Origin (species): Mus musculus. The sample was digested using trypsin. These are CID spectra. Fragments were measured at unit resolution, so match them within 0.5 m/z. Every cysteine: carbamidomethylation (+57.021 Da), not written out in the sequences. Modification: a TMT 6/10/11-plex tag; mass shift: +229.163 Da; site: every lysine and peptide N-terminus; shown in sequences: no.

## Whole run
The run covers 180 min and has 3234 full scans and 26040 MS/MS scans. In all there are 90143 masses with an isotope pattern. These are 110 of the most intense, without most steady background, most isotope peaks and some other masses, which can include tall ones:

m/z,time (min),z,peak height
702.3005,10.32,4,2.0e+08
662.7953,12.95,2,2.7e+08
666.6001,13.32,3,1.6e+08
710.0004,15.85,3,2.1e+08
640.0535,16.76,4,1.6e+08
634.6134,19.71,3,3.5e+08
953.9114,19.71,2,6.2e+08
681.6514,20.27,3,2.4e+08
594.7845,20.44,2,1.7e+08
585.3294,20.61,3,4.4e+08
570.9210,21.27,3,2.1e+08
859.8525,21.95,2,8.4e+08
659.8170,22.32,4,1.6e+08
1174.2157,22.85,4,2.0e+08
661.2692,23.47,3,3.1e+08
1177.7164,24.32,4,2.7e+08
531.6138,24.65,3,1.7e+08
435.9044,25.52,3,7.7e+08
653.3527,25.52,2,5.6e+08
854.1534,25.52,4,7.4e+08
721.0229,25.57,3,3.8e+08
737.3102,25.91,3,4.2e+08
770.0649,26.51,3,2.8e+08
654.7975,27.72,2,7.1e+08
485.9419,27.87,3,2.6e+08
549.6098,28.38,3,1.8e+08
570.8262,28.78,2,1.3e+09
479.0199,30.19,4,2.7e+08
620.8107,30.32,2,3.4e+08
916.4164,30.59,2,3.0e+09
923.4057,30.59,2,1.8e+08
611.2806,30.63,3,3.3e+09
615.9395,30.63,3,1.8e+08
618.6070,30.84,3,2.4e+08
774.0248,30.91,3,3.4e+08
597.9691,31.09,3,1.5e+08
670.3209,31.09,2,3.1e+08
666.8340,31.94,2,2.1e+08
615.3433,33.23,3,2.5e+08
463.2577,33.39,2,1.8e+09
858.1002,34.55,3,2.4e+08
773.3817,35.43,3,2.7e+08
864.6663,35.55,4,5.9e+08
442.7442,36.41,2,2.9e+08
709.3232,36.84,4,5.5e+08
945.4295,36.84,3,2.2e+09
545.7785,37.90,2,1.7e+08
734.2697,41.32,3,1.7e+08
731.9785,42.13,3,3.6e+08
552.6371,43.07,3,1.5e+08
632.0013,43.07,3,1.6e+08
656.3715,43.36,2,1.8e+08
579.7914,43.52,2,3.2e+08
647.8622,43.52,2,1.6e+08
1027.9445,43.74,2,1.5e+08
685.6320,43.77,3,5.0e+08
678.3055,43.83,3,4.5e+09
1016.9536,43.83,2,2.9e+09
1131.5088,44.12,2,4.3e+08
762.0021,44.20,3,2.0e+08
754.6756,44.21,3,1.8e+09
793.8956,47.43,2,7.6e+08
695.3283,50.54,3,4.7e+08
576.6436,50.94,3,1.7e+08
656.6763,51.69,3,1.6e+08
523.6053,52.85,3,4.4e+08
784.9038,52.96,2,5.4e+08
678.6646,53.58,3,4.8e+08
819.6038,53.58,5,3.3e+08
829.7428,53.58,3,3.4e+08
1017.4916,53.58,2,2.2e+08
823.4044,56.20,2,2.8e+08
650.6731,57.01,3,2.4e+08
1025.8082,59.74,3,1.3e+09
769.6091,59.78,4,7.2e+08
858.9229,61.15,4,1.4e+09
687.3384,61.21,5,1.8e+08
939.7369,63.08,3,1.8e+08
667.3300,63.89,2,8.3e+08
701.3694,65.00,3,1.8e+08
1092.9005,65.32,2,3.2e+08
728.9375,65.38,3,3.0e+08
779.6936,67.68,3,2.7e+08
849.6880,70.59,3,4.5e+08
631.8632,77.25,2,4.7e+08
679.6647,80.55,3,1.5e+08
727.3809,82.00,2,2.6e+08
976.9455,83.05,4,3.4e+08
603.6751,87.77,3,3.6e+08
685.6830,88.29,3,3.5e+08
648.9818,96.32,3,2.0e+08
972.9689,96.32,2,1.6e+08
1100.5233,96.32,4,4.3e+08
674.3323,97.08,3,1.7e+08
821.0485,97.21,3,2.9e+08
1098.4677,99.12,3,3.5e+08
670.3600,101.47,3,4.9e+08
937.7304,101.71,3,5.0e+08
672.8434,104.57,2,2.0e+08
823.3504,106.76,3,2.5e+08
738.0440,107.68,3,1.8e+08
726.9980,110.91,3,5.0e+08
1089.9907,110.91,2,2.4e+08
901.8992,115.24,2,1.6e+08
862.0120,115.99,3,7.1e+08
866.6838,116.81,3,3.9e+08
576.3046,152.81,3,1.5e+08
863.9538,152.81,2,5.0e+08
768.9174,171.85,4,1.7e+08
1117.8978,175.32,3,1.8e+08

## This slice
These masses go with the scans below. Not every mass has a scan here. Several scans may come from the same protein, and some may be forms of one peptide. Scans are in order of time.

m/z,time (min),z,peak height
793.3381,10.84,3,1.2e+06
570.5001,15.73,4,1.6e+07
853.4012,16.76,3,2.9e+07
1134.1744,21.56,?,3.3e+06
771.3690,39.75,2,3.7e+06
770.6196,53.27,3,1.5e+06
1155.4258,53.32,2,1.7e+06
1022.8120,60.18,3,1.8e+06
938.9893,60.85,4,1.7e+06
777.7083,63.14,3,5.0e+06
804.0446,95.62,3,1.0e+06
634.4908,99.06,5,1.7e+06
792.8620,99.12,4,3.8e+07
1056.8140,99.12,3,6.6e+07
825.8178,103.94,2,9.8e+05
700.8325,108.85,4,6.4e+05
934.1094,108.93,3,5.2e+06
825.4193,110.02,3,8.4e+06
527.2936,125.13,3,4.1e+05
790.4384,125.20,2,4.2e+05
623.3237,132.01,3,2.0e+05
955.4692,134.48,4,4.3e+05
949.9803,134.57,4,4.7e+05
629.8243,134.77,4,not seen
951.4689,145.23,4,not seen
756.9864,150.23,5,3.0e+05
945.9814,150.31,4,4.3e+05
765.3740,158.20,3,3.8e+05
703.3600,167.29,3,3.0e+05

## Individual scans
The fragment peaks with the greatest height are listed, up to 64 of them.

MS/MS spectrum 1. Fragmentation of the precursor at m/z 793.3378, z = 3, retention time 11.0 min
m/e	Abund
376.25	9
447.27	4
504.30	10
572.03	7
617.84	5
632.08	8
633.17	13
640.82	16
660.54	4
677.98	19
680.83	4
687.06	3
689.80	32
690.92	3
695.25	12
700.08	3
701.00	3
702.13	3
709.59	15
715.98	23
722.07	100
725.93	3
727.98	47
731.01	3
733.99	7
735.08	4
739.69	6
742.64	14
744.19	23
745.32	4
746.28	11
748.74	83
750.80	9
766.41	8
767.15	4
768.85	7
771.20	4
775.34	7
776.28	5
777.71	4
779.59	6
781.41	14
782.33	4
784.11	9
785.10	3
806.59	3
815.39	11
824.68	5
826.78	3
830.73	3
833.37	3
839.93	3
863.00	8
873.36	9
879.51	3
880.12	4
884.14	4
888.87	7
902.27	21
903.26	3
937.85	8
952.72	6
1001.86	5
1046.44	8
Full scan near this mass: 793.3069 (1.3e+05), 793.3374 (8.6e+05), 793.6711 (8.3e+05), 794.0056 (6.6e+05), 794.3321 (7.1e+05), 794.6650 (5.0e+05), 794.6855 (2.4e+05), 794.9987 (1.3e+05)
Peptide: SPTSGSSS(ph)PHNS(ph)DDEQK, medium, 80%; S(ph)PTSGSSSPHNS(ph)DDEQK, very low, 10%
Protein: Syntaxin-binding protein 5 (Stxbp5, Q8K400)
Peak assignments, assuming the first: 376.25 -> y1; 504.30 -> y2; 633.17 -> y3; 689.80 -> y9++; 746.28 -> b6; 833.37 -> b7; 617.84 -> b10++; 873.36 -> b14++; 937.85 -> b15++; 1001.86 -> b16++; 1046.44 -> y7-H3PO4; 640.82 -> y9-H3PO4++; 839.93 -> y13-H3PO4++; 815.39 -> b7-H2O; 902.27 -> b8-H3PO4; 709.59 -> b12-H3PO4++; 903.26 -> b8-H3PO4 isotope

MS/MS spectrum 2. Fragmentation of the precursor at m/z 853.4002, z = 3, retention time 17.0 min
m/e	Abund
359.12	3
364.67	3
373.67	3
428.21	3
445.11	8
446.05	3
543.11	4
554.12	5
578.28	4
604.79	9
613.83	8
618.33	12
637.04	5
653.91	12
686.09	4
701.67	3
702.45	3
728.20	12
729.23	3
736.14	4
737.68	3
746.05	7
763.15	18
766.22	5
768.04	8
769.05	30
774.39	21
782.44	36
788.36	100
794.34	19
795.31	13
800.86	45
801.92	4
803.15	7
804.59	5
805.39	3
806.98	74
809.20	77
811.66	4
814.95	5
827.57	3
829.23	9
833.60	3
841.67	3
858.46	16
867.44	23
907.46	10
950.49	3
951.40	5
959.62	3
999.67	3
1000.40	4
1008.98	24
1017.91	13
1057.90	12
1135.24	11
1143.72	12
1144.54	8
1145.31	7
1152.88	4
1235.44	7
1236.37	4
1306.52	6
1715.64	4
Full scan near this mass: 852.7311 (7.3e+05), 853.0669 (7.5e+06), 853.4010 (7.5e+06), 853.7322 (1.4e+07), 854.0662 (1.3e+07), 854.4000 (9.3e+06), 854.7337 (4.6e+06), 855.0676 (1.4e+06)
Peptide: no peptide assigned

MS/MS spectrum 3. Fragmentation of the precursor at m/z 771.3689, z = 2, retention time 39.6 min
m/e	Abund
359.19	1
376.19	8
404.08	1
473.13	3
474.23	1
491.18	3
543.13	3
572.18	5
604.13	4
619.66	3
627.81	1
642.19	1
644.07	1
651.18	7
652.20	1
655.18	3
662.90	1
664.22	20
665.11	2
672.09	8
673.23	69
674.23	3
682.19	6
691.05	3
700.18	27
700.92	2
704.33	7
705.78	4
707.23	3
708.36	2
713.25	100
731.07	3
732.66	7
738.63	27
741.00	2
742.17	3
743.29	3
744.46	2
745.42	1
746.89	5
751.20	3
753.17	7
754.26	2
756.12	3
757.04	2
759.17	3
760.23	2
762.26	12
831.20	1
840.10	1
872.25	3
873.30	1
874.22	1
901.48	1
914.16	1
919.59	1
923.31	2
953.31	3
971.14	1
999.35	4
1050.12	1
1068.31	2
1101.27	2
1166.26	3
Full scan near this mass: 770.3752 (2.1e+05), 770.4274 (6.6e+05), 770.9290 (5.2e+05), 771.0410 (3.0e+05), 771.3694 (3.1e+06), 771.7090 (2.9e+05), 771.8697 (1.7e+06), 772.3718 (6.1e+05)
Peptide: SSS(ph)VT(ph)SIDK, low, 40%; S(ph)SSVT(ph)SIDK, very low, 20%; SS(ph)SVT(ph)SIDK, very low, 10%; SSS(ph)VTS(ph)IDK, very low, 5%
Protein: Syntaxin-binding protein 5 (Stxbp5, Q8K400), if the peptide is right
Peak assignments, assuming the first: 491.18 -> y2; 872.25 -> y5; 1166.26 -> b8; 673.23 -> y4-H2O; 572.18 -> b4-H3PO4; 753.17 -> b5-H3PO4; 1068.31 -> b8-H3PO4; 543.13 -> a3; 376.19 -> y1 or a2; 762.26 -> p-H2O++; 754.26 -> b5-H3PO4 isotope

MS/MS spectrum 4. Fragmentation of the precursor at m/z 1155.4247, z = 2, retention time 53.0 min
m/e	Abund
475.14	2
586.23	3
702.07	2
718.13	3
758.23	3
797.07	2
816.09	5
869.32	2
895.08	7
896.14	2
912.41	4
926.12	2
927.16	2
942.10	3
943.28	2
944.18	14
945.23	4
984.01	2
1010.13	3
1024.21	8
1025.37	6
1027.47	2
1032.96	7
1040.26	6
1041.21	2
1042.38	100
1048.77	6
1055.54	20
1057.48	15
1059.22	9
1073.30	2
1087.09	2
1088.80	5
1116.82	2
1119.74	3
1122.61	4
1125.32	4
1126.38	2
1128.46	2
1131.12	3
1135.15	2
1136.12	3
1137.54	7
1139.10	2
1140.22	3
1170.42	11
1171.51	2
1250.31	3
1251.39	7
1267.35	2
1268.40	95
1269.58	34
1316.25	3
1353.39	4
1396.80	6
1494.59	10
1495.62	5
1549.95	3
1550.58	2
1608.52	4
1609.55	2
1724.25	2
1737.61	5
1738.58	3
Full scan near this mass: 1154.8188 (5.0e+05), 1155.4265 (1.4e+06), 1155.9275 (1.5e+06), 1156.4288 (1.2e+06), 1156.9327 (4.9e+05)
Peptide: ELNGDS(ph)DLDPENES(ph)EEE, high, 99%
Protein: WD repeat-containing protein 43 (Wdr43, Q6ZQL4)
Peak assignments: 702.07 -> y5; 816.09 -> y6; 1042.38 -> y8; 586.23 -> b3; 758.23 -> b5; 1040.26 -> b7; 1268.40 -> b9; 1494.59 -> b11; 1608.52 -> b12; 1737.61 -> b13; 475.14 -> y4-H3PO4; 718.13 -> y6-H3PO4; 927.16 -> y7-H2O; 944.18 -> y8-H3PO4; 1024.21 -> y8-H2O; 1059.22 -> y9-H3PO4; 1140.22 -> y9-NH3; 1055.54 -> b8-H3PO4; 1170.42 -> b9-H3PO4; 1251.39 -> b9-NH3; 1025.37 -> y8-H2O isotope; 1041.21 -> b7 isotope; 1171.51 -> b9-H3PO4 isotope; 1269.58 -> b9 isotope; 1495.62 -> b11 isotope; 1609.55 -> b12 isotope; 1738.58 -> b13 isotope

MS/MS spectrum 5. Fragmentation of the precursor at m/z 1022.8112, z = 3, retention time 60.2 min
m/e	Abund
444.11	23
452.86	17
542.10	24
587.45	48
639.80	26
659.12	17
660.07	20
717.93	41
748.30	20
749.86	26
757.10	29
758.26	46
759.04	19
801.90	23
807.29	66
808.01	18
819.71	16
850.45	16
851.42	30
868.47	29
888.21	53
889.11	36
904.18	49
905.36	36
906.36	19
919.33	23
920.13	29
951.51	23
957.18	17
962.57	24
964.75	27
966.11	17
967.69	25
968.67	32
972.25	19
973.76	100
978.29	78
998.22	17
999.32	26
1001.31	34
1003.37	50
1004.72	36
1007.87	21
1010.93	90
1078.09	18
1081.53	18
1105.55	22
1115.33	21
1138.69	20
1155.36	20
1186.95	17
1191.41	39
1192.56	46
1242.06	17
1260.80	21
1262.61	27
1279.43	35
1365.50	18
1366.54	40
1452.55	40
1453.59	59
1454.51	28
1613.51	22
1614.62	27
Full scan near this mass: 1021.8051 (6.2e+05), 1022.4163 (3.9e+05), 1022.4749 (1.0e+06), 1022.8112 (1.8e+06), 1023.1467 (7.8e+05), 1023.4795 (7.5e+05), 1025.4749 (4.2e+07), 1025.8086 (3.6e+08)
Peptide: SQSSEGVSSLSSSPSNSLETQSQSLS(ph)R selected as M+1, low, 55%; SQSSEGVSSLSSSPSNSLETQSQS(ph)LSR selected as M+1, very low, 30%
Protein: Ubiquitin conjugation factor E4 B (Ube4b, Q9ES00)
Peak assignments, assuming the first: 542.10 -> y4; 757.10 -> y6; 1115.33 -> y9; 1613.51 -> y14; 807.29 -> y14++; 1081.53 -> y20++; 748.30 -> b5; 904.18 -> b7; 1191.41 -> b10; 1365.50 -> b12; 1452.55 -> b13; 919.33 -> b17++; 1155.36 -> b21++; 1262.61 -> b23++; 444.11 -> y4-H3PO4; 659.12 -> y6-H3PO4; 888.21 -> y8-H3PO4; 749.86 -> y13-H2O++; 801.90 -> y15-H3PO4++; 717.93 -> b13-H2O++; 889.11 -> y8-H3PO4 isotope; 905.36 -> b7 isotope; 1614.62 -> y14 isotope

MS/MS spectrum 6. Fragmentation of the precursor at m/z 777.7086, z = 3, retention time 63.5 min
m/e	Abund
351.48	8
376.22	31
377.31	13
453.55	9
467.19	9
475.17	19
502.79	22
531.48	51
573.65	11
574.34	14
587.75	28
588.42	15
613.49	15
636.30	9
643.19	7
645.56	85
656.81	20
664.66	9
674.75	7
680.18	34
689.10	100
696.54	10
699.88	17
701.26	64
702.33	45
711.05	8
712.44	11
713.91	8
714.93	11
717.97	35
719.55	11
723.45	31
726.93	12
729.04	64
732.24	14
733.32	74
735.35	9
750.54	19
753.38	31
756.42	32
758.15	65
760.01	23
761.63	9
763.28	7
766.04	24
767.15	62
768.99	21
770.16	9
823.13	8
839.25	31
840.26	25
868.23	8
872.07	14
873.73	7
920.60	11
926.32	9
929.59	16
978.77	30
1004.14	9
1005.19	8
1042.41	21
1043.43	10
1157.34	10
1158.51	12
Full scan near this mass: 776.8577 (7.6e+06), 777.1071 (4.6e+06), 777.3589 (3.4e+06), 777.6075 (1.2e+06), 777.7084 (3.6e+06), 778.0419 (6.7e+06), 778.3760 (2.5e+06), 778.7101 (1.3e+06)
Peptide: M(ox)HGGTGFAGIDSSS(ph)PEVK, fairly high, 95%
Protein: Poly(rC)-binding protein 1 (Pcbp1, P60335)
Peak assignments: 376.22 -> y1; 475.17 -> y2; 701.26 -> y4; 868.23 -> y5; 1042.41 -> y7; 1157.34 -> y8; 664.66 -> y10++; 699.88 -> y11++; 729.04 -> b5; 467.19 -> b7++; 502.79 -> b8++; 531.48 -> b9++; 587.75 -> b10++; 645.56 -> b11++; 689.10 -> b12++; 732.24 -> b13++; 978.77 -> b17++; 723.45 -> b13-H2O++; 767.15 -> b14-H3PO4++; 929.59 -> b17-H3PO4++; 636.30 -> b11-H2O++ or y9++; 1043.43 -> y7 isotope

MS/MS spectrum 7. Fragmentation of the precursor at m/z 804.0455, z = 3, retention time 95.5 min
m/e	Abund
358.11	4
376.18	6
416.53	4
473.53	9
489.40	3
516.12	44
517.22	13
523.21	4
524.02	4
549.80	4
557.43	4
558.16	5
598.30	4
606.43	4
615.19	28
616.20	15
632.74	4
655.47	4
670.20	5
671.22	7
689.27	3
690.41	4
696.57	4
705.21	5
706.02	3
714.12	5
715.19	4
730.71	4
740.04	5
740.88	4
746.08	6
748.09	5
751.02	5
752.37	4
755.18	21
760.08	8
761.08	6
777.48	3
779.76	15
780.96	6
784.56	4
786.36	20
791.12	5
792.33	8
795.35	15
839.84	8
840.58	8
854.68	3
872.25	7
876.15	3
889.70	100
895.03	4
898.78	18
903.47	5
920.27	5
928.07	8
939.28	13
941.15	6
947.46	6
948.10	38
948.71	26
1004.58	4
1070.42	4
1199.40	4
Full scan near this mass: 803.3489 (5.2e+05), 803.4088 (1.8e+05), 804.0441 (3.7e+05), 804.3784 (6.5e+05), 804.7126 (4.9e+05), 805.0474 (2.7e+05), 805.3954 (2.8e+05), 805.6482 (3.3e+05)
Peptide: QPSGAGLCDIT(ph)EGTVVPEDR, low, 60%; QPSGAGLCDITEGT(ph)VVPEDR, very low, 20%; QPS(ph)GAGLCDITEGTVVPEDR, very low, 5%
Protein: Syntaxin-binding protein 5 (Stxbp5, Q8K400)
Peak assignments, assuming the first: 516.12 -> y4; 615.19 -> y5; 872.25 -> y8; 358.11 -> b1; 670.20 -> b5; 948.10 -> b16++; 889.70 -> b15-H2O++; 947.46 -> b17-H3PO4++; 898.78 -> b16-H3PO4++ or b15++; 939.28 -> b16-H2O++ or b16-NH3++; 517.22 -> y4 isotope

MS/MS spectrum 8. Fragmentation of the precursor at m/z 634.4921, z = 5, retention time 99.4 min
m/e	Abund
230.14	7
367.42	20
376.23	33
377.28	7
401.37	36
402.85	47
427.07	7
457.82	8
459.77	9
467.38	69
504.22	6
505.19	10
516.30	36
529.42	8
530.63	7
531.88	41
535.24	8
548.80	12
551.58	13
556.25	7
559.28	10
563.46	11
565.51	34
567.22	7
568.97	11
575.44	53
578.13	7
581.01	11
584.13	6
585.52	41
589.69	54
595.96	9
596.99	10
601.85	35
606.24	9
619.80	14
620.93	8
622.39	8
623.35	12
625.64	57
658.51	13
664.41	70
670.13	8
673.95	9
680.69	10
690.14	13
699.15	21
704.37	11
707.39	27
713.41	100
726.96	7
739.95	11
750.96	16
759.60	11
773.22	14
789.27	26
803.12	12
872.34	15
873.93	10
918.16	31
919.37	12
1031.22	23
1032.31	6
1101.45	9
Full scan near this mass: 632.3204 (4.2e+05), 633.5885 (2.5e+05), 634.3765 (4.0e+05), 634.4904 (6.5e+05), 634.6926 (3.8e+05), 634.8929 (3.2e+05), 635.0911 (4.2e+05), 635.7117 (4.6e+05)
Peptide: DDDDIDLFGS(ph)DDEEESEEAKK, fairly high, 85%; DDDDIDLFGSDDEEES(ph)EEAKK, very low, 15%
Protein: Elongation factor 1-beta (Eef1b, O70251)
Peak assignments, assuming the first: 376.23 -> y1; 367.42 -> y2++; 402.85 -> y3++; 467.38 -> y4++; 531.88 -> y5++; 575.44 -> y6++; 704.37 -> y8++; 664.41 -> y13+++; 713.41 -> y14+++; 690.14 -> b4; 803.12 -> b5; 918.16 -> b6; 1031.22 -> b7; 516.30 -> b7++; 872.34 -> b13-H2O++; 589.69 -> y11+++ or b8++; 377.28 -> y1 isotope; 1032.31 -> b7 isotope

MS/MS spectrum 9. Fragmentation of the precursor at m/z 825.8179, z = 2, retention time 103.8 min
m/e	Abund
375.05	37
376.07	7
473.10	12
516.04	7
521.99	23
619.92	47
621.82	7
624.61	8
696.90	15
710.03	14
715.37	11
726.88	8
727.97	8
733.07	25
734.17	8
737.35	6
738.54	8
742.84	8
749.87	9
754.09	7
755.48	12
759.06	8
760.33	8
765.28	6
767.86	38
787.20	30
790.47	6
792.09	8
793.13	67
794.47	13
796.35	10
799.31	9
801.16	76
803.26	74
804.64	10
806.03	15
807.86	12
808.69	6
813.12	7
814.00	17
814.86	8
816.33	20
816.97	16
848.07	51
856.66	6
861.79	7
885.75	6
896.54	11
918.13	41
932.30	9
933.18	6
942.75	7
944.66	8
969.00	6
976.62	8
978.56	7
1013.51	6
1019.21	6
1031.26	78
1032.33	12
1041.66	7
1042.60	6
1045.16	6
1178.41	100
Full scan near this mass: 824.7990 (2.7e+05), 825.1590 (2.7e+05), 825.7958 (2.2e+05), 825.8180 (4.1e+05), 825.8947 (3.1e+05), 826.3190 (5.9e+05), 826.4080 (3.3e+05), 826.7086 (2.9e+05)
Compared with scan 8, the neutral mass is about 1517.80 Da lighter. Shared peaks include that scan's b5, b6 and b7.
Peptide: DDDDIDLFGS(ph)DD, low, 55%
Protein: Elongation factor 1-beta (Eef1b, O70251), if the peptide is right
Peak assignments: 473.10 -> y4; 619.92 -> y5; 733.07 -> y6; 848.07 -> y7; 803.26 -> b5; 918.13 -> b6; 1031.26 -> b7; 1178.41 -> b8; 375.05 -> y4-H3PO4; 521.99 -> y5-H3PO4; 816.97 -> p-H2O++; 376.07 -> y4-H3PO4 isotope; 734.17 -> y6 isotope; 1032.33 -> b7 isotope

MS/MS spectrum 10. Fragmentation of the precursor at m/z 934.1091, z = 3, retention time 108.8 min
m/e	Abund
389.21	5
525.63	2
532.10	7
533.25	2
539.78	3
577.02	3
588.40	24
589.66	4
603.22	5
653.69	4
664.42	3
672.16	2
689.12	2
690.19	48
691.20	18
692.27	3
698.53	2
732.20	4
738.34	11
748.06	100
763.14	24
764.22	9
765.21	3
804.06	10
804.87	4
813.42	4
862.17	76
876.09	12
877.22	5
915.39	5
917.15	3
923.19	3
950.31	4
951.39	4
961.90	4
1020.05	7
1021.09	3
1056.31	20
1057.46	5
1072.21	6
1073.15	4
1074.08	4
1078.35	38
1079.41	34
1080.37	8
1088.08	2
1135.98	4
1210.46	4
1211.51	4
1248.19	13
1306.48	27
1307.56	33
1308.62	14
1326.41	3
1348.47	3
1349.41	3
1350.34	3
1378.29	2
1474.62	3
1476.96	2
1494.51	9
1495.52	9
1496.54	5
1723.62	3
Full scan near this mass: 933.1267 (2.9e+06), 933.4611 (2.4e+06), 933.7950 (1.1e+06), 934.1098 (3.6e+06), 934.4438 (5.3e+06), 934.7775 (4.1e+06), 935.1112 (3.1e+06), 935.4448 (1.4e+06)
Peptide: VM(ox)TIPYQPMPASS(ph)PVICAGGQDR, fairly high, 90%; VM(ox)TIPYQPMPAS(ph)SPVICAGGQDR, very low, 10%
Protein: Poly(rC)-binding protein 1 (Pcbp1, P60335)
Peak assignments, assuming the first: 532.10 -> y5; 603.22 -> y6; 763.14 -> y7; 876.09 -> y8; 1072.21 -> y10; 1326.41 -> y12; 1494.51 -> y14; 748.06 -> y14++; 862.17 -> y16++; 1056.31 -> y19++; 577.02 -> b3; 690.19 -> b4; 950.31 -> b6; 1078.35 -> b7; 588.40 -> b8++; 1306.48 -> b9; 1474.62 -> b11; 738.34 -> b11++; 804.06 -> y15-H2O++; 672.16 -> b4-H2O; 533.25 -> y5 isotope; 691.20 -> b4 isotope; 764.22 -> y7 isotope; 877.22 -> y8 isotope; 1073.15 -> y10 isotope; 1495.52 -> y14 isotope

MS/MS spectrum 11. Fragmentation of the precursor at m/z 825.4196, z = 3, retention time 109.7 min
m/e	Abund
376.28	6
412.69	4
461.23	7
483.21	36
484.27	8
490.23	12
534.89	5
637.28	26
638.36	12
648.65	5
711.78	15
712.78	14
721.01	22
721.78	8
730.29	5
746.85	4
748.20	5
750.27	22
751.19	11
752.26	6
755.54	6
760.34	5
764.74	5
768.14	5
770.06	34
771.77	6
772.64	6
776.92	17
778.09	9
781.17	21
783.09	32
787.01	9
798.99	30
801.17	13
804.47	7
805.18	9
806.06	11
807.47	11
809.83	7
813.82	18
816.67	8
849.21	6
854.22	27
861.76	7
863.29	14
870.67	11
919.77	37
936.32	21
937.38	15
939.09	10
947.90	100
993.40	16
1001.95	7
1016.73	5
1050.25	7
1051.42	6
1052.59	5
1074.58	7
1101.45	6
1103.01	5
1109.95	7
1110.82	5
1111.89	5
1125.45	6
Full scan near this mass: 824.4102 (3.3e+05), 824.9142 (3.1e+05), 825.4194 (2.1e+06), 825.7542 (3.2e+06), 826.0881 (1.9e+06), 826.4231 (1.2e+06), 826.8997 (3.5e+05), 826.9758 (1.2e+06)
Peptide: no peptide assigned

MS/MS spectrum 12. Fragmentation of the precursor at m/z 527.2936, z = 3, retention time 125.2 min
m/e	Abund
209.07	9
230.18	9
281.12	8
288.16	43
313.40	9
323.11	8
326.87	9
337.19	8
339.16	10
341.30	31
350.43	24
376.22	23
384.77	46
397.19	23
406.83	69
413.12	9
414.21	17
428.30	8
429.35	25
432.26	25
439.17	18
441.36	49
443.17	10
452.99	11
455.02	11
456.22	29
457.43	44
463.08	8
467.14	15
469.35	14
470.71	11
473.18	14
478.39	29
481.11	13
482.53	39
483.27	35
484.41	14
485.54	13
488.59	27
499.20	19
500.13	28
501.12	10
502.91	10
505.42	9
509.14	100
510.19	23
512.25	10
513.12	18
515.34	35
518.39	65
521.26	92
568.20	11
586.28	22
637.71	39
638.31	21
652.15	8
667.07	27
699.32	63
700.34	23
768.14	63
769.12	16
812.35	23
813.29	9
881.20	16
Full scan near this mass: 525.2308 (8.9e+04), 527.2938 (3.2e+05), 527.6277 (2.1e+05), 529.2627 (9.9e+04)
Peptide: IAATILTS(ph)PDLR, high, 98%
Protein: Aspartate aminotransferase, mitochondrial (Got2, P05202)
Peak assignments: 288.16 -> y2; 500.13 -> y4; 667.07 -> y5; 768.14 -> y6; 384.77 -> y6++; 881.20 -> y7; 441.36 -> y7++; 414.21 -> b2; 586.28 -> b4; 699.32 -> b5; 812.35 -> b6; 406.83 -> b6++; 457.43 -> b7++; 467.14 -> b3-H2O; 568.20 -> b4-H2O; 637.71 -> b10-H2O++; 521.26 -> p-H2O+++; 501.12 -> y4 isotope; 700.34 -> b5 isotope; 769.12 -> y6 isotope; 813.29 -> b6 isotope

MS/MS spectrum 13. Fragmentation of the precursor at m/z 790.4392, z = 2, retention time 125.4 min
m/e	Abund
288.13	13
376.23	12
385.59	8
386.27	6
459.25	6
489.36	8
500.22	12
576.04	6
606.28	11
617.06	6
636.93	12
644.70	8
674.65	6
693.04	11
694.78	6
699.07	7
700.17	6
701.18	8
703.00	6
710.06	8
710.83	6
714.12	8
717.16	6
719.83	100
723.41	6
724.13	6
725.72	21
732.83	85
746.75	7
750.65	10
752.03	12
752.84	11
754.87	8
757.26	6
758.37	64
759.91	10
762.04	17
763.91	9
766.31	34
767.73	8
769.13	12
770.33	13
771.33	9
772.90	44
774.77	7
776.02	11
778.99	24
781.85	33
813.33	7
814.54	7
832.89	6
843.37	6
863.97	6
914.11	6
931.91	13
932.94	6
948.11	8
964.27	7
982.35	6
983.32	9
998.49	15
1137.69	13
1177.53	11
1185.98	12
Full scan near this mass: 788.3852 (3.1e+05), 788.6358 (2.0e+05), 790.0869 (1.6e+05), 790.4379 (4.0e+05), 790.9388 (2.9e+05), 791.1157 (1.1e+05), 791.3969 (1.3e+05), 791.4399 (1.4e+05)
Peptide: IAATILTS(ph)PDLR, very low, 25%; ATGPCTRTEK selected as M+1, very low, 20%; IAAT(ph)ILTSPDLR, very low, 20%; IAATILT(ph)SPDLR, very low, 10%
Protein: Aspartate aminotransferase, mitochondrial (Got2, P05202), if the peptide is right
Peak assignments, assuming the first: 288.13 -> y2; 500.22 -> y4; 1177.53 -> b9; 781.85 -> p-H2O++

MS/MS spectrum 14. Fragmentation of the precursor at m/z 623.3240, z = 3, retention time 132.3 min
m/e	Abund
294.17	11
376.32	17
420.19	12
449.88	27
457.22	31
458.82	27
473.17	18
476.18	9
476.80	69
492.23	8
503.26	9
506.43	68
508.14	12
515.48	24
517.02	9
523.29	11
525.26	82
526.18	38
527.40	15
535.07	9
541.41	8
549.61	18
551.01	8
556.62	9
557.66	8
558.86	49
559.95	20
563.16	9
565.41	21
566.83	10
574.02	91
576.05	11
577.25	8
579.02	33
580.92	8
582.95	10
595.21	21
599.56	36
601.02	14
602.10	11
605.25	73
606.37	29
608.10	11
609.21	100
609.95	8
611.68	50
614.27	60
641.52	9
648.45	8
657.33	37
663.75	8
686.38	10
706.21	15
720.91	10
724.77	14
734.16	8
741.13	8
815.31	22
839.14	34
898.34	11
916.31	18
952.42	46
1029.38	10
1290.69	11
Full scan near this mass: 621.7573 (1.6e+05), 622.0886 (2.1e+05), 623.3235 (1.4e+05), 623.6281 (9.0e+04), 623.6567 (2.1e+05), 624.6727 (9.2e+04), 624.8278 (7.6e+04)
Peptide: LVMLETLSQS(ph)PQGR, fairly high, 95%
Protein: Poly(rC)-binding protein 1 (Pcbp1, P60335)
Peak assignments: 457.22 -> y4; 839.14 -> y7; 420.19 -> y7++; 952.42 -> y8; 476.80 -> y8++; 648.45 -> y11++; 686.38 -> b4; 815.31 -> b5; 916.31 -> b6; 1029.38 -> b7; 515.48 -> b7++; 558.86 -> b8++; 734.16 -> y6-H2O; 599.56 -> y11-H3PO4++; 506.43 -> b7-H2O++; 657.33 -> b10-H3PO4++; 706.21 -> b10++ or b11-H3PO4++

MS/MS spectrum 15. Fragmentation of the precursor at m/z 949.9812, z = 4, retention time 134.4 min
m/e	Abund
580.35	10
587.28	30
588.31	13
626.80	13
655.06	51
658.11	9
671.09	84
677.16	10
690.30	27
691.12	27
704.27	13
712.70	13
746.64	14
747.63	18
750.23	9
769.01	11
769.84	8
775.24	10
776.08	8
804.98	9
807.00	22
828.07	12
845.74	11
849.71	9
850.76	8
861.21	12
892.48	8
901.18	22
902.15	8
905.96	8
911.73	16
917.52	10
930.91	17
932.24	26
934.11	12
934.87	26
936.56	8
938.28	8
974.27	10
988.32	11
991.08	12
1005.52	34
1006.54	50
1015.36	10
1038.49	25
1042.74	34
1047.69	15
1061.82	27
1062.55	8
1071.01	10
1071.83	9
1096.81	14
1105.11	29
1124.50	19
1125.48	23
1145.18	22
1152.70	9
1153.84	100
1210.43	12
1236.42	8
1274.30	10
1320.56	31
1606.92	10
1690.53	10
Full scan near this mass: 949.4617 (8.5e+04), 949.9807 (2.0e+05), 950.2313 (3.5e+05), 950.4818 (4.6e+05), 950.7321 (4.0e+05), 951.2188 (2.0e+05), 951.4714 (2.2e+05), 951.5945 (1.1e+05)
Peptide: FGQAATM(ox)EGIGAIGGT(ph)PPAFNRPAPGAEFAPNK, fairly high, 90%
Protein: Non-POU domain-containing octamer-binding protein (Nono, Q99K48)
Peak assignments: 587.28 -> y3; 1005.52 -> y7; 1062.55 -> y8; 580.35 -> y9++; 671.09 -> y17+++; 1124.50 -> y19++; 750.23 -> y19+++; 807.00 -> y21+++; 849.71 -> y23+++; 704.27 -> b5; 655.06 -> b11++; 1606.92 -> b15; 917.52 -> y6-NH3; 845.74 -> b16-H3PO4++; 588.31 -> y3 isotope

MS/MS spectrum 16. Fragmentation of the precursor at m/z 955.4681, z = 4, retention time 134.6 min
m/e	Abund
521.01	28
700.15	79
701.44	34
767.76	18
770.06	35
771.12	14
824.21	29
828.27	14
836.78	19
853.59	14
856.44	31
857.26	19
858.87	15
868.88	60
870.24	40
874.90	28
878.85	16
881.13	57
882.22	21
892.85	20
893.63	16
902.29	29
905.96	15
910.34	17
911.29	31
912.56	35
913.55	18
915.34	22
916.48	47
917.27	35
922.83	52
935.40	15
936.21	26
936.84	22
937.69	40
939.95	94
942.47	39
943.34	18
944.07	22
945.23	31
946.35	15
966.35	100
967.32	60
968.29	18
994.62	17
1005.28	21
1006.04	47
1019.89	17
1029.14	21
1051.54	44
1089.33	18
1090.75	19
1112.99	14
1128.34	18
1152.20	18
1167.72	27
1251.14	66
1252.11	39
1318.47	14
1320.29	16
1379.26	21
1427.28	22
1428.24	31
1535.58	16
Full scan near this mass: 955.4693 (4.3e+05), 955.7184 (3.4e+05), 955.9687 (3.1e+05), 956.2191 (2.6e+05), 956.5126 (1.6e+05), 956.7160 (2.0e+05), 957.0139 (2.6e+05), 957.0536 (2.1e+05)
Peptide: GAM(ox)PPAPVPPGTPAPPGPATM(ox)MPDGTLGLT(ph)PPTTER, low, 45%; GAM(ox)PPAPVPPGTPAPPGPATMM(ox)PDGTLGLT(ph)PPTTER, low, 40%
Protein: Non-POU domain-containing octamer-binding protein (Nono, Q99K48)
Peak assignments, assuming the first: 700.15 -> y6; 881.13 -> y7; 1051.54 -> y9; 767.76 -> y14++; 1251.14 -> y24++; 1427.28 -> y28++; 770.06 -> b6; 966.35 -> b8; 1318.47 -> b12; 771.12 -> b6 isotope; 882.22 -> y7 isotope; 967.32 -> b8 isotope

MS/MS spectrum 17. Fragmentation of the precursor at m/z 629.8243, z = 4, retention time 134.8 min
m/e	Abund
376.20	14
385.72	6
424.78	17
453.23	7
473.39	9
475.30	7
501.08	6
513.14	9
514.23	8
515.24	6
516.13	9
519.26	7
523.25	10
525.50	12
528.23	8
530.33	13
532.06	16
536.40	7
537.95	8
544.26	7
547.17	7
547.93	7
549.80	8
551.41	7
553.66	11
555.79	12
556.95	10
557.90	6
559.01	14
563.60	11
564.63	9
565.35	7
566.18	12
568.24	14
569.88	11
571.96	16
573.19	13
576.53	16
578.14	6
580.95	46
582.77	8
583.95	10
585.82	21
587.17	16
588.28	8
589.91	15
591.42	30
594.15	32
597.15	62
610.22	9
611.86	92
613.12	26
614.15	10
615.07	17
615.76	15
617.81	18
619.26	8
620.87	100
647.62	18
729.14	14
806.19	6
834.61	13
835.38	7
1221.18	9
Peptide: VSTPPPPGT(ph)AIRAM(ox)PVY(ph)K, very low, 10%; VST(ph)PPPPGTAIRAM(ox)PVY(ph)K, very low, 10%; VS(ph)TPPPPGTAIRAM(ox)PVY(ph)K, very low, 5%
Protein: Tumor protein p73 (Tp73, Q9JJP2), if the peptide is right
Peak assignments, assuming the first: 376.20 -> y1; 619.26 -> y2; 519.26 -> y10+++; 523.25 -> b9-H3PO4++; 559.01 -> b10-H3PO4++; 729.14 -> b13-H3PO4++ or y10-H3PO4++

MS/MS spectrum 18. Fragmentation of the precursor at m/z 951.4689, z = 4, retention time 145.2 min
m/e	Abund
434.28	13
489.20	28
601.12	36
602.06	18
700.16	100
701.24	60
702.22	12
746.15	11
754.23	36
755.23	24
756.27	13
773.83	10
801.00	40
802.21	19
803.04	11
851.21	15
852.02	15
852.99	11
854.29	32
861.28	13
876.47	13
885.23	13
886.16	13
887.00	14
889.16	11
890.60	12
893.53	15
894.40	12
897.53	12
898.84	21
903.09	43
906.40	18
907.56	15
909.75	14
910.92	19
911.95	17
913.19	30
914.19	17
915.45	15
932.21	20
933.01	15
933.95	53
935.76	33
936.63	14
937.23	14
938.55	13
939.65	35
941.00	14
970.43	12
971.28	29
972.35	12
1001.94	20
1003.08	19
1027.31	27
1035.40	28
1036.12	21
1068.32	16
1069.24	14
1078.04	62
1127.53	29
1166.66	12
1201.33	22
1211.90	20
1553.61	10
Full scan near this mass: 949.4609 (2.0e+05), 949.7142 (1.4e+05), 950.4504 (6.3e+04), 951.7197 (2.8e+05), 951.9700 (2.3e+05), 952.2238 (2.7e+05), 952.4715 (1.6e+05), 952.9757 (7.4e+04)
Peptide: GAMPPAPVPPGT(ph)PAPPGPATM(ox)MPDGTLGLTPPTTER, low, 55%; GAMPPAPVPPGTPAPPGPATM(ox)MPDGT(ph)LGLTPPTTER, very low, 15%; GAMPPAPVPPGTPAPPGPAT(ph)M(ox)MPDGTLGLTPPTTER, very low, 10%; GAMPPAPVPPGTPAPPGPAT(ph)MM(ox)PDGTLGLTPPTTER, very low, 10%
Protein: Non-POU domain-containing octamer-binding protein (Nono, Q99K48)
Peak assignments, assuming the first: 700.16 -> y6; 801.00 -> y7; 971.28 -> y9; 1078.04 -> y21++; 489.20 -> b3; 754.23 -> b6; 851.21 -> b7; 1201.33 -> b11; 1036.12 -> b20++; 941.00 -> b18-H2O++; 701.24 -> y6 isotope; 972.35 -> y9 isotope

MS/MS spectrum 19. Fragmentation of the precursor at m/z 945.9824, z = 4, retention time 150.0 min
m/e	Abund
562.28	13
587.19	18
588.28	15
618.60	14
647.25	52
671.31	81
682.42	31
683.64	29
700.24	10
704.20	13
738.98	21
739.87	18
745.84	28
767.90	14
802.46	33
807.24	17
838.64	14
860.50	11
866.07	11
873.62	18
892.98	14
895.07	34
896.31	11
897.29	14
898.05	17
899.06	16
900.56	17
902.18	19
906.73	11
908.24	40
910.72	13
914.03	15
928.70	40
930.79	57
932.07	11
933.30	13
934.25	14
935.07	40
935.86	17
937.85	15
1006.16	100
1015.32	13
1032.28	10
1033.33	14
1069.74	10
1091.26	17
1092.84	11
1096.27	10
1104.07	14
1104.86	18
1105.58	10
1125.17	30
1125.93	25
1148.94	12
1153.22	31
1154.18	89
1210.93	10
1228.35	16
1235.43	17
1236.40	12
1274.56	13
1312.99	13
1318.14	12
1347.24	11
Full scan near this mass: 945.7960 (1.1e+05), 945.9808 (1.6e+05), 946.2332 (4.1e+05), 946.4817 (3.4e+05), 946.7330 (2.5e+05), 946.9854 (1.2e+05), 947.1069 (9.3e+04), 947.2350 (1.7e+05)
Peptide: FGQAATMEGIGAIGGT(ph)PPAFNRPAPGAEFAPNK, fairly high, 90%
Protein: Non-POU domain-containing octamer-binding protein (Nono, Q99K48)
Peak assignments: 587.19 -> y3; 1096.27 -> y18++; 1153.22 -> y20++; 562.28 -> b3; 704.20 -> b5; 935.07 -> b17++; 1092.84 -> b20++; 1105.58 -> b9-NH3; 1274.56 -> b11-H2O

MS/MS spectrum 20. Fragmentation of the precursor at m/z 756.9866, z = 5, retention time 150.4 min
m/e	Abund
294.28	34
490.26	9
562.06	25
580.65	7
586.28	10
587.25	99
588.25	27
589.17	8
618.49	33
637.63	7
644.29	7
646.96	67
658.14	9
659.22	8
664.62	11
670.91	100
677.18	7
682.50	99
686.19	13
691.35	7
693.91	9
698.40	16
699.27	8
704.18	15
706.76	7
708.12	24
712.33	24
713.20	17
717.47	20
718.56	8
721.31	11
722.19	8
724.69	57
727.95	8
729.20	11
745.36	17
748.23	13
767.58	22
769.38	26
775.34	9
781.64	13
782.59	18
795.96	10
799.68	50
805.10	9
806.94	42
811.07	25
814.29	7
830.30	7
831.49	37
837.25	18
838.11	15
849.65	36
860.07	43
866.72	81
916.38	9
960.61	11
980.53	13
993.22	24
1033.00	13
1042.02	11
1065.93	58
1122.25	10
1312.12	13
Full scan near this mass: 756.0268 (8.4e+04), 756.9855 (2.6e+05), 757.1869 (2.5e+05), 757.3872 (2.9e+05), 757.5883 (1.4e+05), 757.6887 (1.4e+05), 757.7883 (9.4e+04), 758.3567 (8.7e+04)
Against scan 15, the neutral mass is about 16.00 Da lighter. Shared peaks include that scan's b5, y3, y9++, y17+++, y21+++ and y23+++.
Peptide: FGQAATMEGIGAIGGT(ph)PPAFNRPAPGAEFAPNK, high, 98%
Protein: Non-POU domain-containing octamer-binding protein (Nono, Q99K48)
Peak assignments: 490.26 -> y2; 587.25 -> y3; 294.28 -> y3++; 658.14 -> y4; 580.65 -> y9++; 799.68 -> y13++; 670.91 -> y17+++; 806.94 -> y21+++; 830.30 -> y22+++; 849.65 -> y23+++; 704.18 -> b5; 682.50 -> b12++; 1312.12 -> b24++; 916.38 -> y6-H2O; 686.19 -> b5-H2O; 837.25 -> b16-H3PO4++; 562.06 -> b3 or b9++; 588.25 -> y3 isotope

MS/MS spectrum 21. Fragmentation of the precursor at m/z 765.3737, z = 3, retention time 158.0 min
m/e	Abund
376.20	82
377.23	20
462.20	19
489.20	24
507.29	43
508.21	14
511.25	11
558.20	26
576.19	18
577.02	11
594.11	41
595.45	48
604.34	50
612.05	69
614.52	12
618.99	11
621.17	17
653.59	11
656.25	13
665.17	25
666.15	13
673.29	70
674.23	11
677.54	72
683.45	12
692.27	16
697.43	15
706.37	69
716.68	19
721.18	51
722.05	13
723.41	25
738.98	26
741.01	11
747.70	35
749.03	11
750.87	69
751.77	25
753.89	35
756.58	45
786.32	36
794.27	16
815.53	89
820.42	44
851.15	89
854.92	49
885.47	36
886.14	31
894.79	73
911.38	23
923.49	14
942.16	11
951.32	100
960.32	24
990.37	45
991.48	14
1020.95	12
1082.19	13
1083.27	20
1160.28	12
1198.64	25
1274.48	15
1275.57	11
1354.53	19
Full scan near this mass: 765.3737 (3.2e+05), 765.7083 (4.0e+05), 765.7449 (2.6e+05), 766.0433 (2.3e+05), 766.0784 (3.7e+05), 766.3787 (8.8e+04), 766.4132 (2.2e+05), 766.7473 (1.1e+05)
Peptide: AQS(ph)EEDLSALFEASMK, medium, 75%; AQSEEDLS(ph)ALFEASMK, very low, 15%
Protein: Hydroxyacid-oxoacid transhydrogenase, mitochondrial (Adhfe1, Q8R0N6)
Peak assignments, assuming the first: 376.20 -> y1; 507.29 -> y2; 594.11 -> y3; 665.17 -> y4; 794.27 -> y5; 721.18 -> y11++; 621.17 -> b9++; 677.54 -> b10++; 750.87 -> b11++; 815.53 -> b12++; 851.15 -> b13++; 894.79 -> b14++; 960.32 -> b15++; 489.20 -> y2-H2O; 923.49 -> y6-H2O; 885.47 -> b14-H2O++; 576.19 -> y3-H2O or b8-H2O++; 951.32 -> b6-H2O or b15-H2O++; 377.23 -> y1 isotope; 508.21 -> y2 isotope; 666.15 -> y4 isotope

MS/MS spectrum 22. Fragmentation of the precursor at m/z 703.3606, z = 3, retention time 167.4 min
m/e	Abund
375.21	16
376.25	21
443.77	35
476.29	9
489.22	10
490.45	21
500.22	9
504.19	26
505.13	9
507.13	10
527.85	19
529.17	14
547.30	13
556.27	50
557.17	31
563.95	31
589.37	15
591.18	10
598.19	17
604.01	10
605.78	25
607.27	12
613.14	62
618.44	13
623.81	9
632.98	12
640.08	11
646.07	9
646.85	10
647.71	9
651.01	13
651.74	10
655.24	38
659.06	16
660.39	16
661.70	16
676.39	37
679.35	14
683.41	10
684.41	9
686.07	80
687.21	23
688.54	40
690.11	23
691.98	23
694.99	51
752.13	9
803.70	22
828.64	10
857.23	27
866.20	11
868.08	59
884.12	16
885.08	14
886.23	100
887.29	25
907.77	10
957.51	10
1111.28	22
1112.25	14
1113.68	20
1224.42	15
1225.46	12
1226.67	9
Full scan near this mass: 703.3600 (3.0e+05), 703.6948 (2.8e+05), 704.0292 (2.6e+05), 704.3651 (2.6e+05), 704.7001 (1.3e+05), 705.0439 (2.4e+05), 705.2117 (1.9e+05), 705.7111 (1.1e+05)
Peptide: WVRLNVGGT(ph)VFLT(ph)TR, low, 55%; WVRLNVGGT(ph)VFLTT(ph)R, very low, 15%
Protein: Potassium channel tetramerisation domain containing 17 (Kctd17, E0CYQ0), if the peptide is right
Peak assignments, assuming the first: 605.78 -> y10++; 646.85 -> b9++; 598.19 -> b9-H3PO4++; 868.08 -> b13-H3PO4++; 527.85 -> y8++ or b7++; 556.27 -> y9++ or b8++

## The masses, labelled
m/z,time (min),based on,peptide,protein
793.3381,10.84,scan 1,SPTSGSSS(ph)PHNS(ph)DDEQK (site uncertain),Stxbp5
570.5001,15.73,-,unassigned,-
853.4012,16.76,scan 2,unassigned,-
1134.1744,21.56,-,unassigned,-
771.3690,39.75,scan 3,SSS(ph)VT(ph)SIDK (only a guess),"Stxbp5, if the peptide is right"
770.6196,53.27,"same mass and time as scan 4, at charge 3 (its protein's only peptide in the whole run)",ELNGDS(ph)DLDPENES(ph)EEE,Wdr43 (rests on one peptide)
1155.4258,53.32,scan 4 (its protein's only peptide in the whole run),ELNGDS(ph)DLDPENES(ph)EEE,Wdr43 (rests on one peptide)
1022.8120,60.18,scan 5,SQSSEGVSSLSSSPSNSLETQSQSLS(ph)R selected as M+1 (site uncertain),Ube4b
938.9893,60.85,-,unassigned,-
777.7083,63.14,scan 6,M(ox)HGGTGFAGIDSSS(ph)PEVK,Pcbp1
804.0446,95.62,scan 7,QPSGAGLCDIT(ph)EGTVVPEDR (site uncertain),Stxbp5
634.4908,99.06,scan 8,DDDDIDLFGS(ph)DDEEESEEAKK (site uncertain),Eef1b
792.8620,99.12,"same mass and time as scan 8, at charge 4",DDDDIDLFGS(ph)DDEEESEEAKK (site uncertain),Eef1b
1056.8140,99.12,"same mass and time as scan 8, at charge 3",DDDDIDLFGS(ph)DDEEESEEAKK (site uncertain),Eef1b
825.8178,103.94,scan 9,DDDDIDLFGS(ph)DD (uncertain),"Eef1b, if the peptide is right"
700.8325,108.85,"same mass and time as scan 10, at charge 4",VM(ox)TIPYQPMPASS(ph)PVICAGGQDR (site uncertain),Pcbp1
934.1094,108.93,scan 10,VM(ox)TIPYQPMPASS(ph)PVICAGGQDR (site uncertain),Pcbp1
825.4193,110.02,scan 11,unassigned,-
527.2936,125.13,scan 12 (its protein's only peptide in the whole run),IAATILTS(ph)PDLR,Got2 (rests on one peptide)
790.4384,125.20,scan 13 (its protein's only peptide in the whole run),IAATILTS(ph)PDLR (only a guess),"Got2, if the peptide is right (rests on one peptide)"
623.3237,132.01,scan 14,LVMLETLSQS(ph)PQGR,Pcbp1
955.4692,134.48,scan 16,GAM(ox)PPAPVPPGTPAPPGPATM(ox)MPDGTLGLT(ph)PPTTER (site uncertain),Nono
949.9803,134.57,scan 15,FGQAATM(ox)EGIGAIGGT(ph)PPAFNRPAPGAEFAPNK,Nono
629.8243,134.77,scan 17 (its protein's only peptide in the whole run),VSTPPPPGT(ph)AIRAM(ox)PVY(ph)K (only a guess),"Tp73, if the peptide is right (rests on one peptide)"
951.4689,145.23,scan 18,GAMPPAPVPPGT(ph)PAPPGPATM(ox)MPDGTLGLTPPTTER (site uncertain),Nono
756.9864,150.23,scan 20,FGQAATMEGIGAIGGT(ph)PPAFNRPAPGAEFAPNK,Nono
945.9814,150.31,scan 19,FGQAATMEGIGAIGGT(ph)PPAFNRPAPGAEFAPNK,Nono
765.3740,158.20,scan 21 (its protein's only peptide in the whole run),AQS(ph)EEDLSALFEASMK (site uncertain),Adhfe1 (rests on one peptide)
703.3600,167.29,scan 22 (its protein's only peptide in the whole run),WVRLNVGGT(ph)VFLT(ph)TR (uncertain),"Kctd17, if the peptide is right (rests on one peptide)"

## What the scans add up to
- Scans 1 and 7: 2 peptides of Syntaxin-binding protein 5 (Stxbp5, Q8K400). These scans cover residues 691-710 and 713-729 of its 1152 residues. Scan 3 may belong here too.
- Scans 6, 10 and 14: 3 peptides of Poly(rC)-binding protein 1 (Pcbp1, P60335). These scans cover residues 164-200 and 251-268 of its 356 residues.
- Scans 15, 16, 18, 19 and 20: 2 peptides of Non-POU domain-containing octamer-binding protein (Nono, Q99K48). These scans cover residues 401-469 of its 473 residues.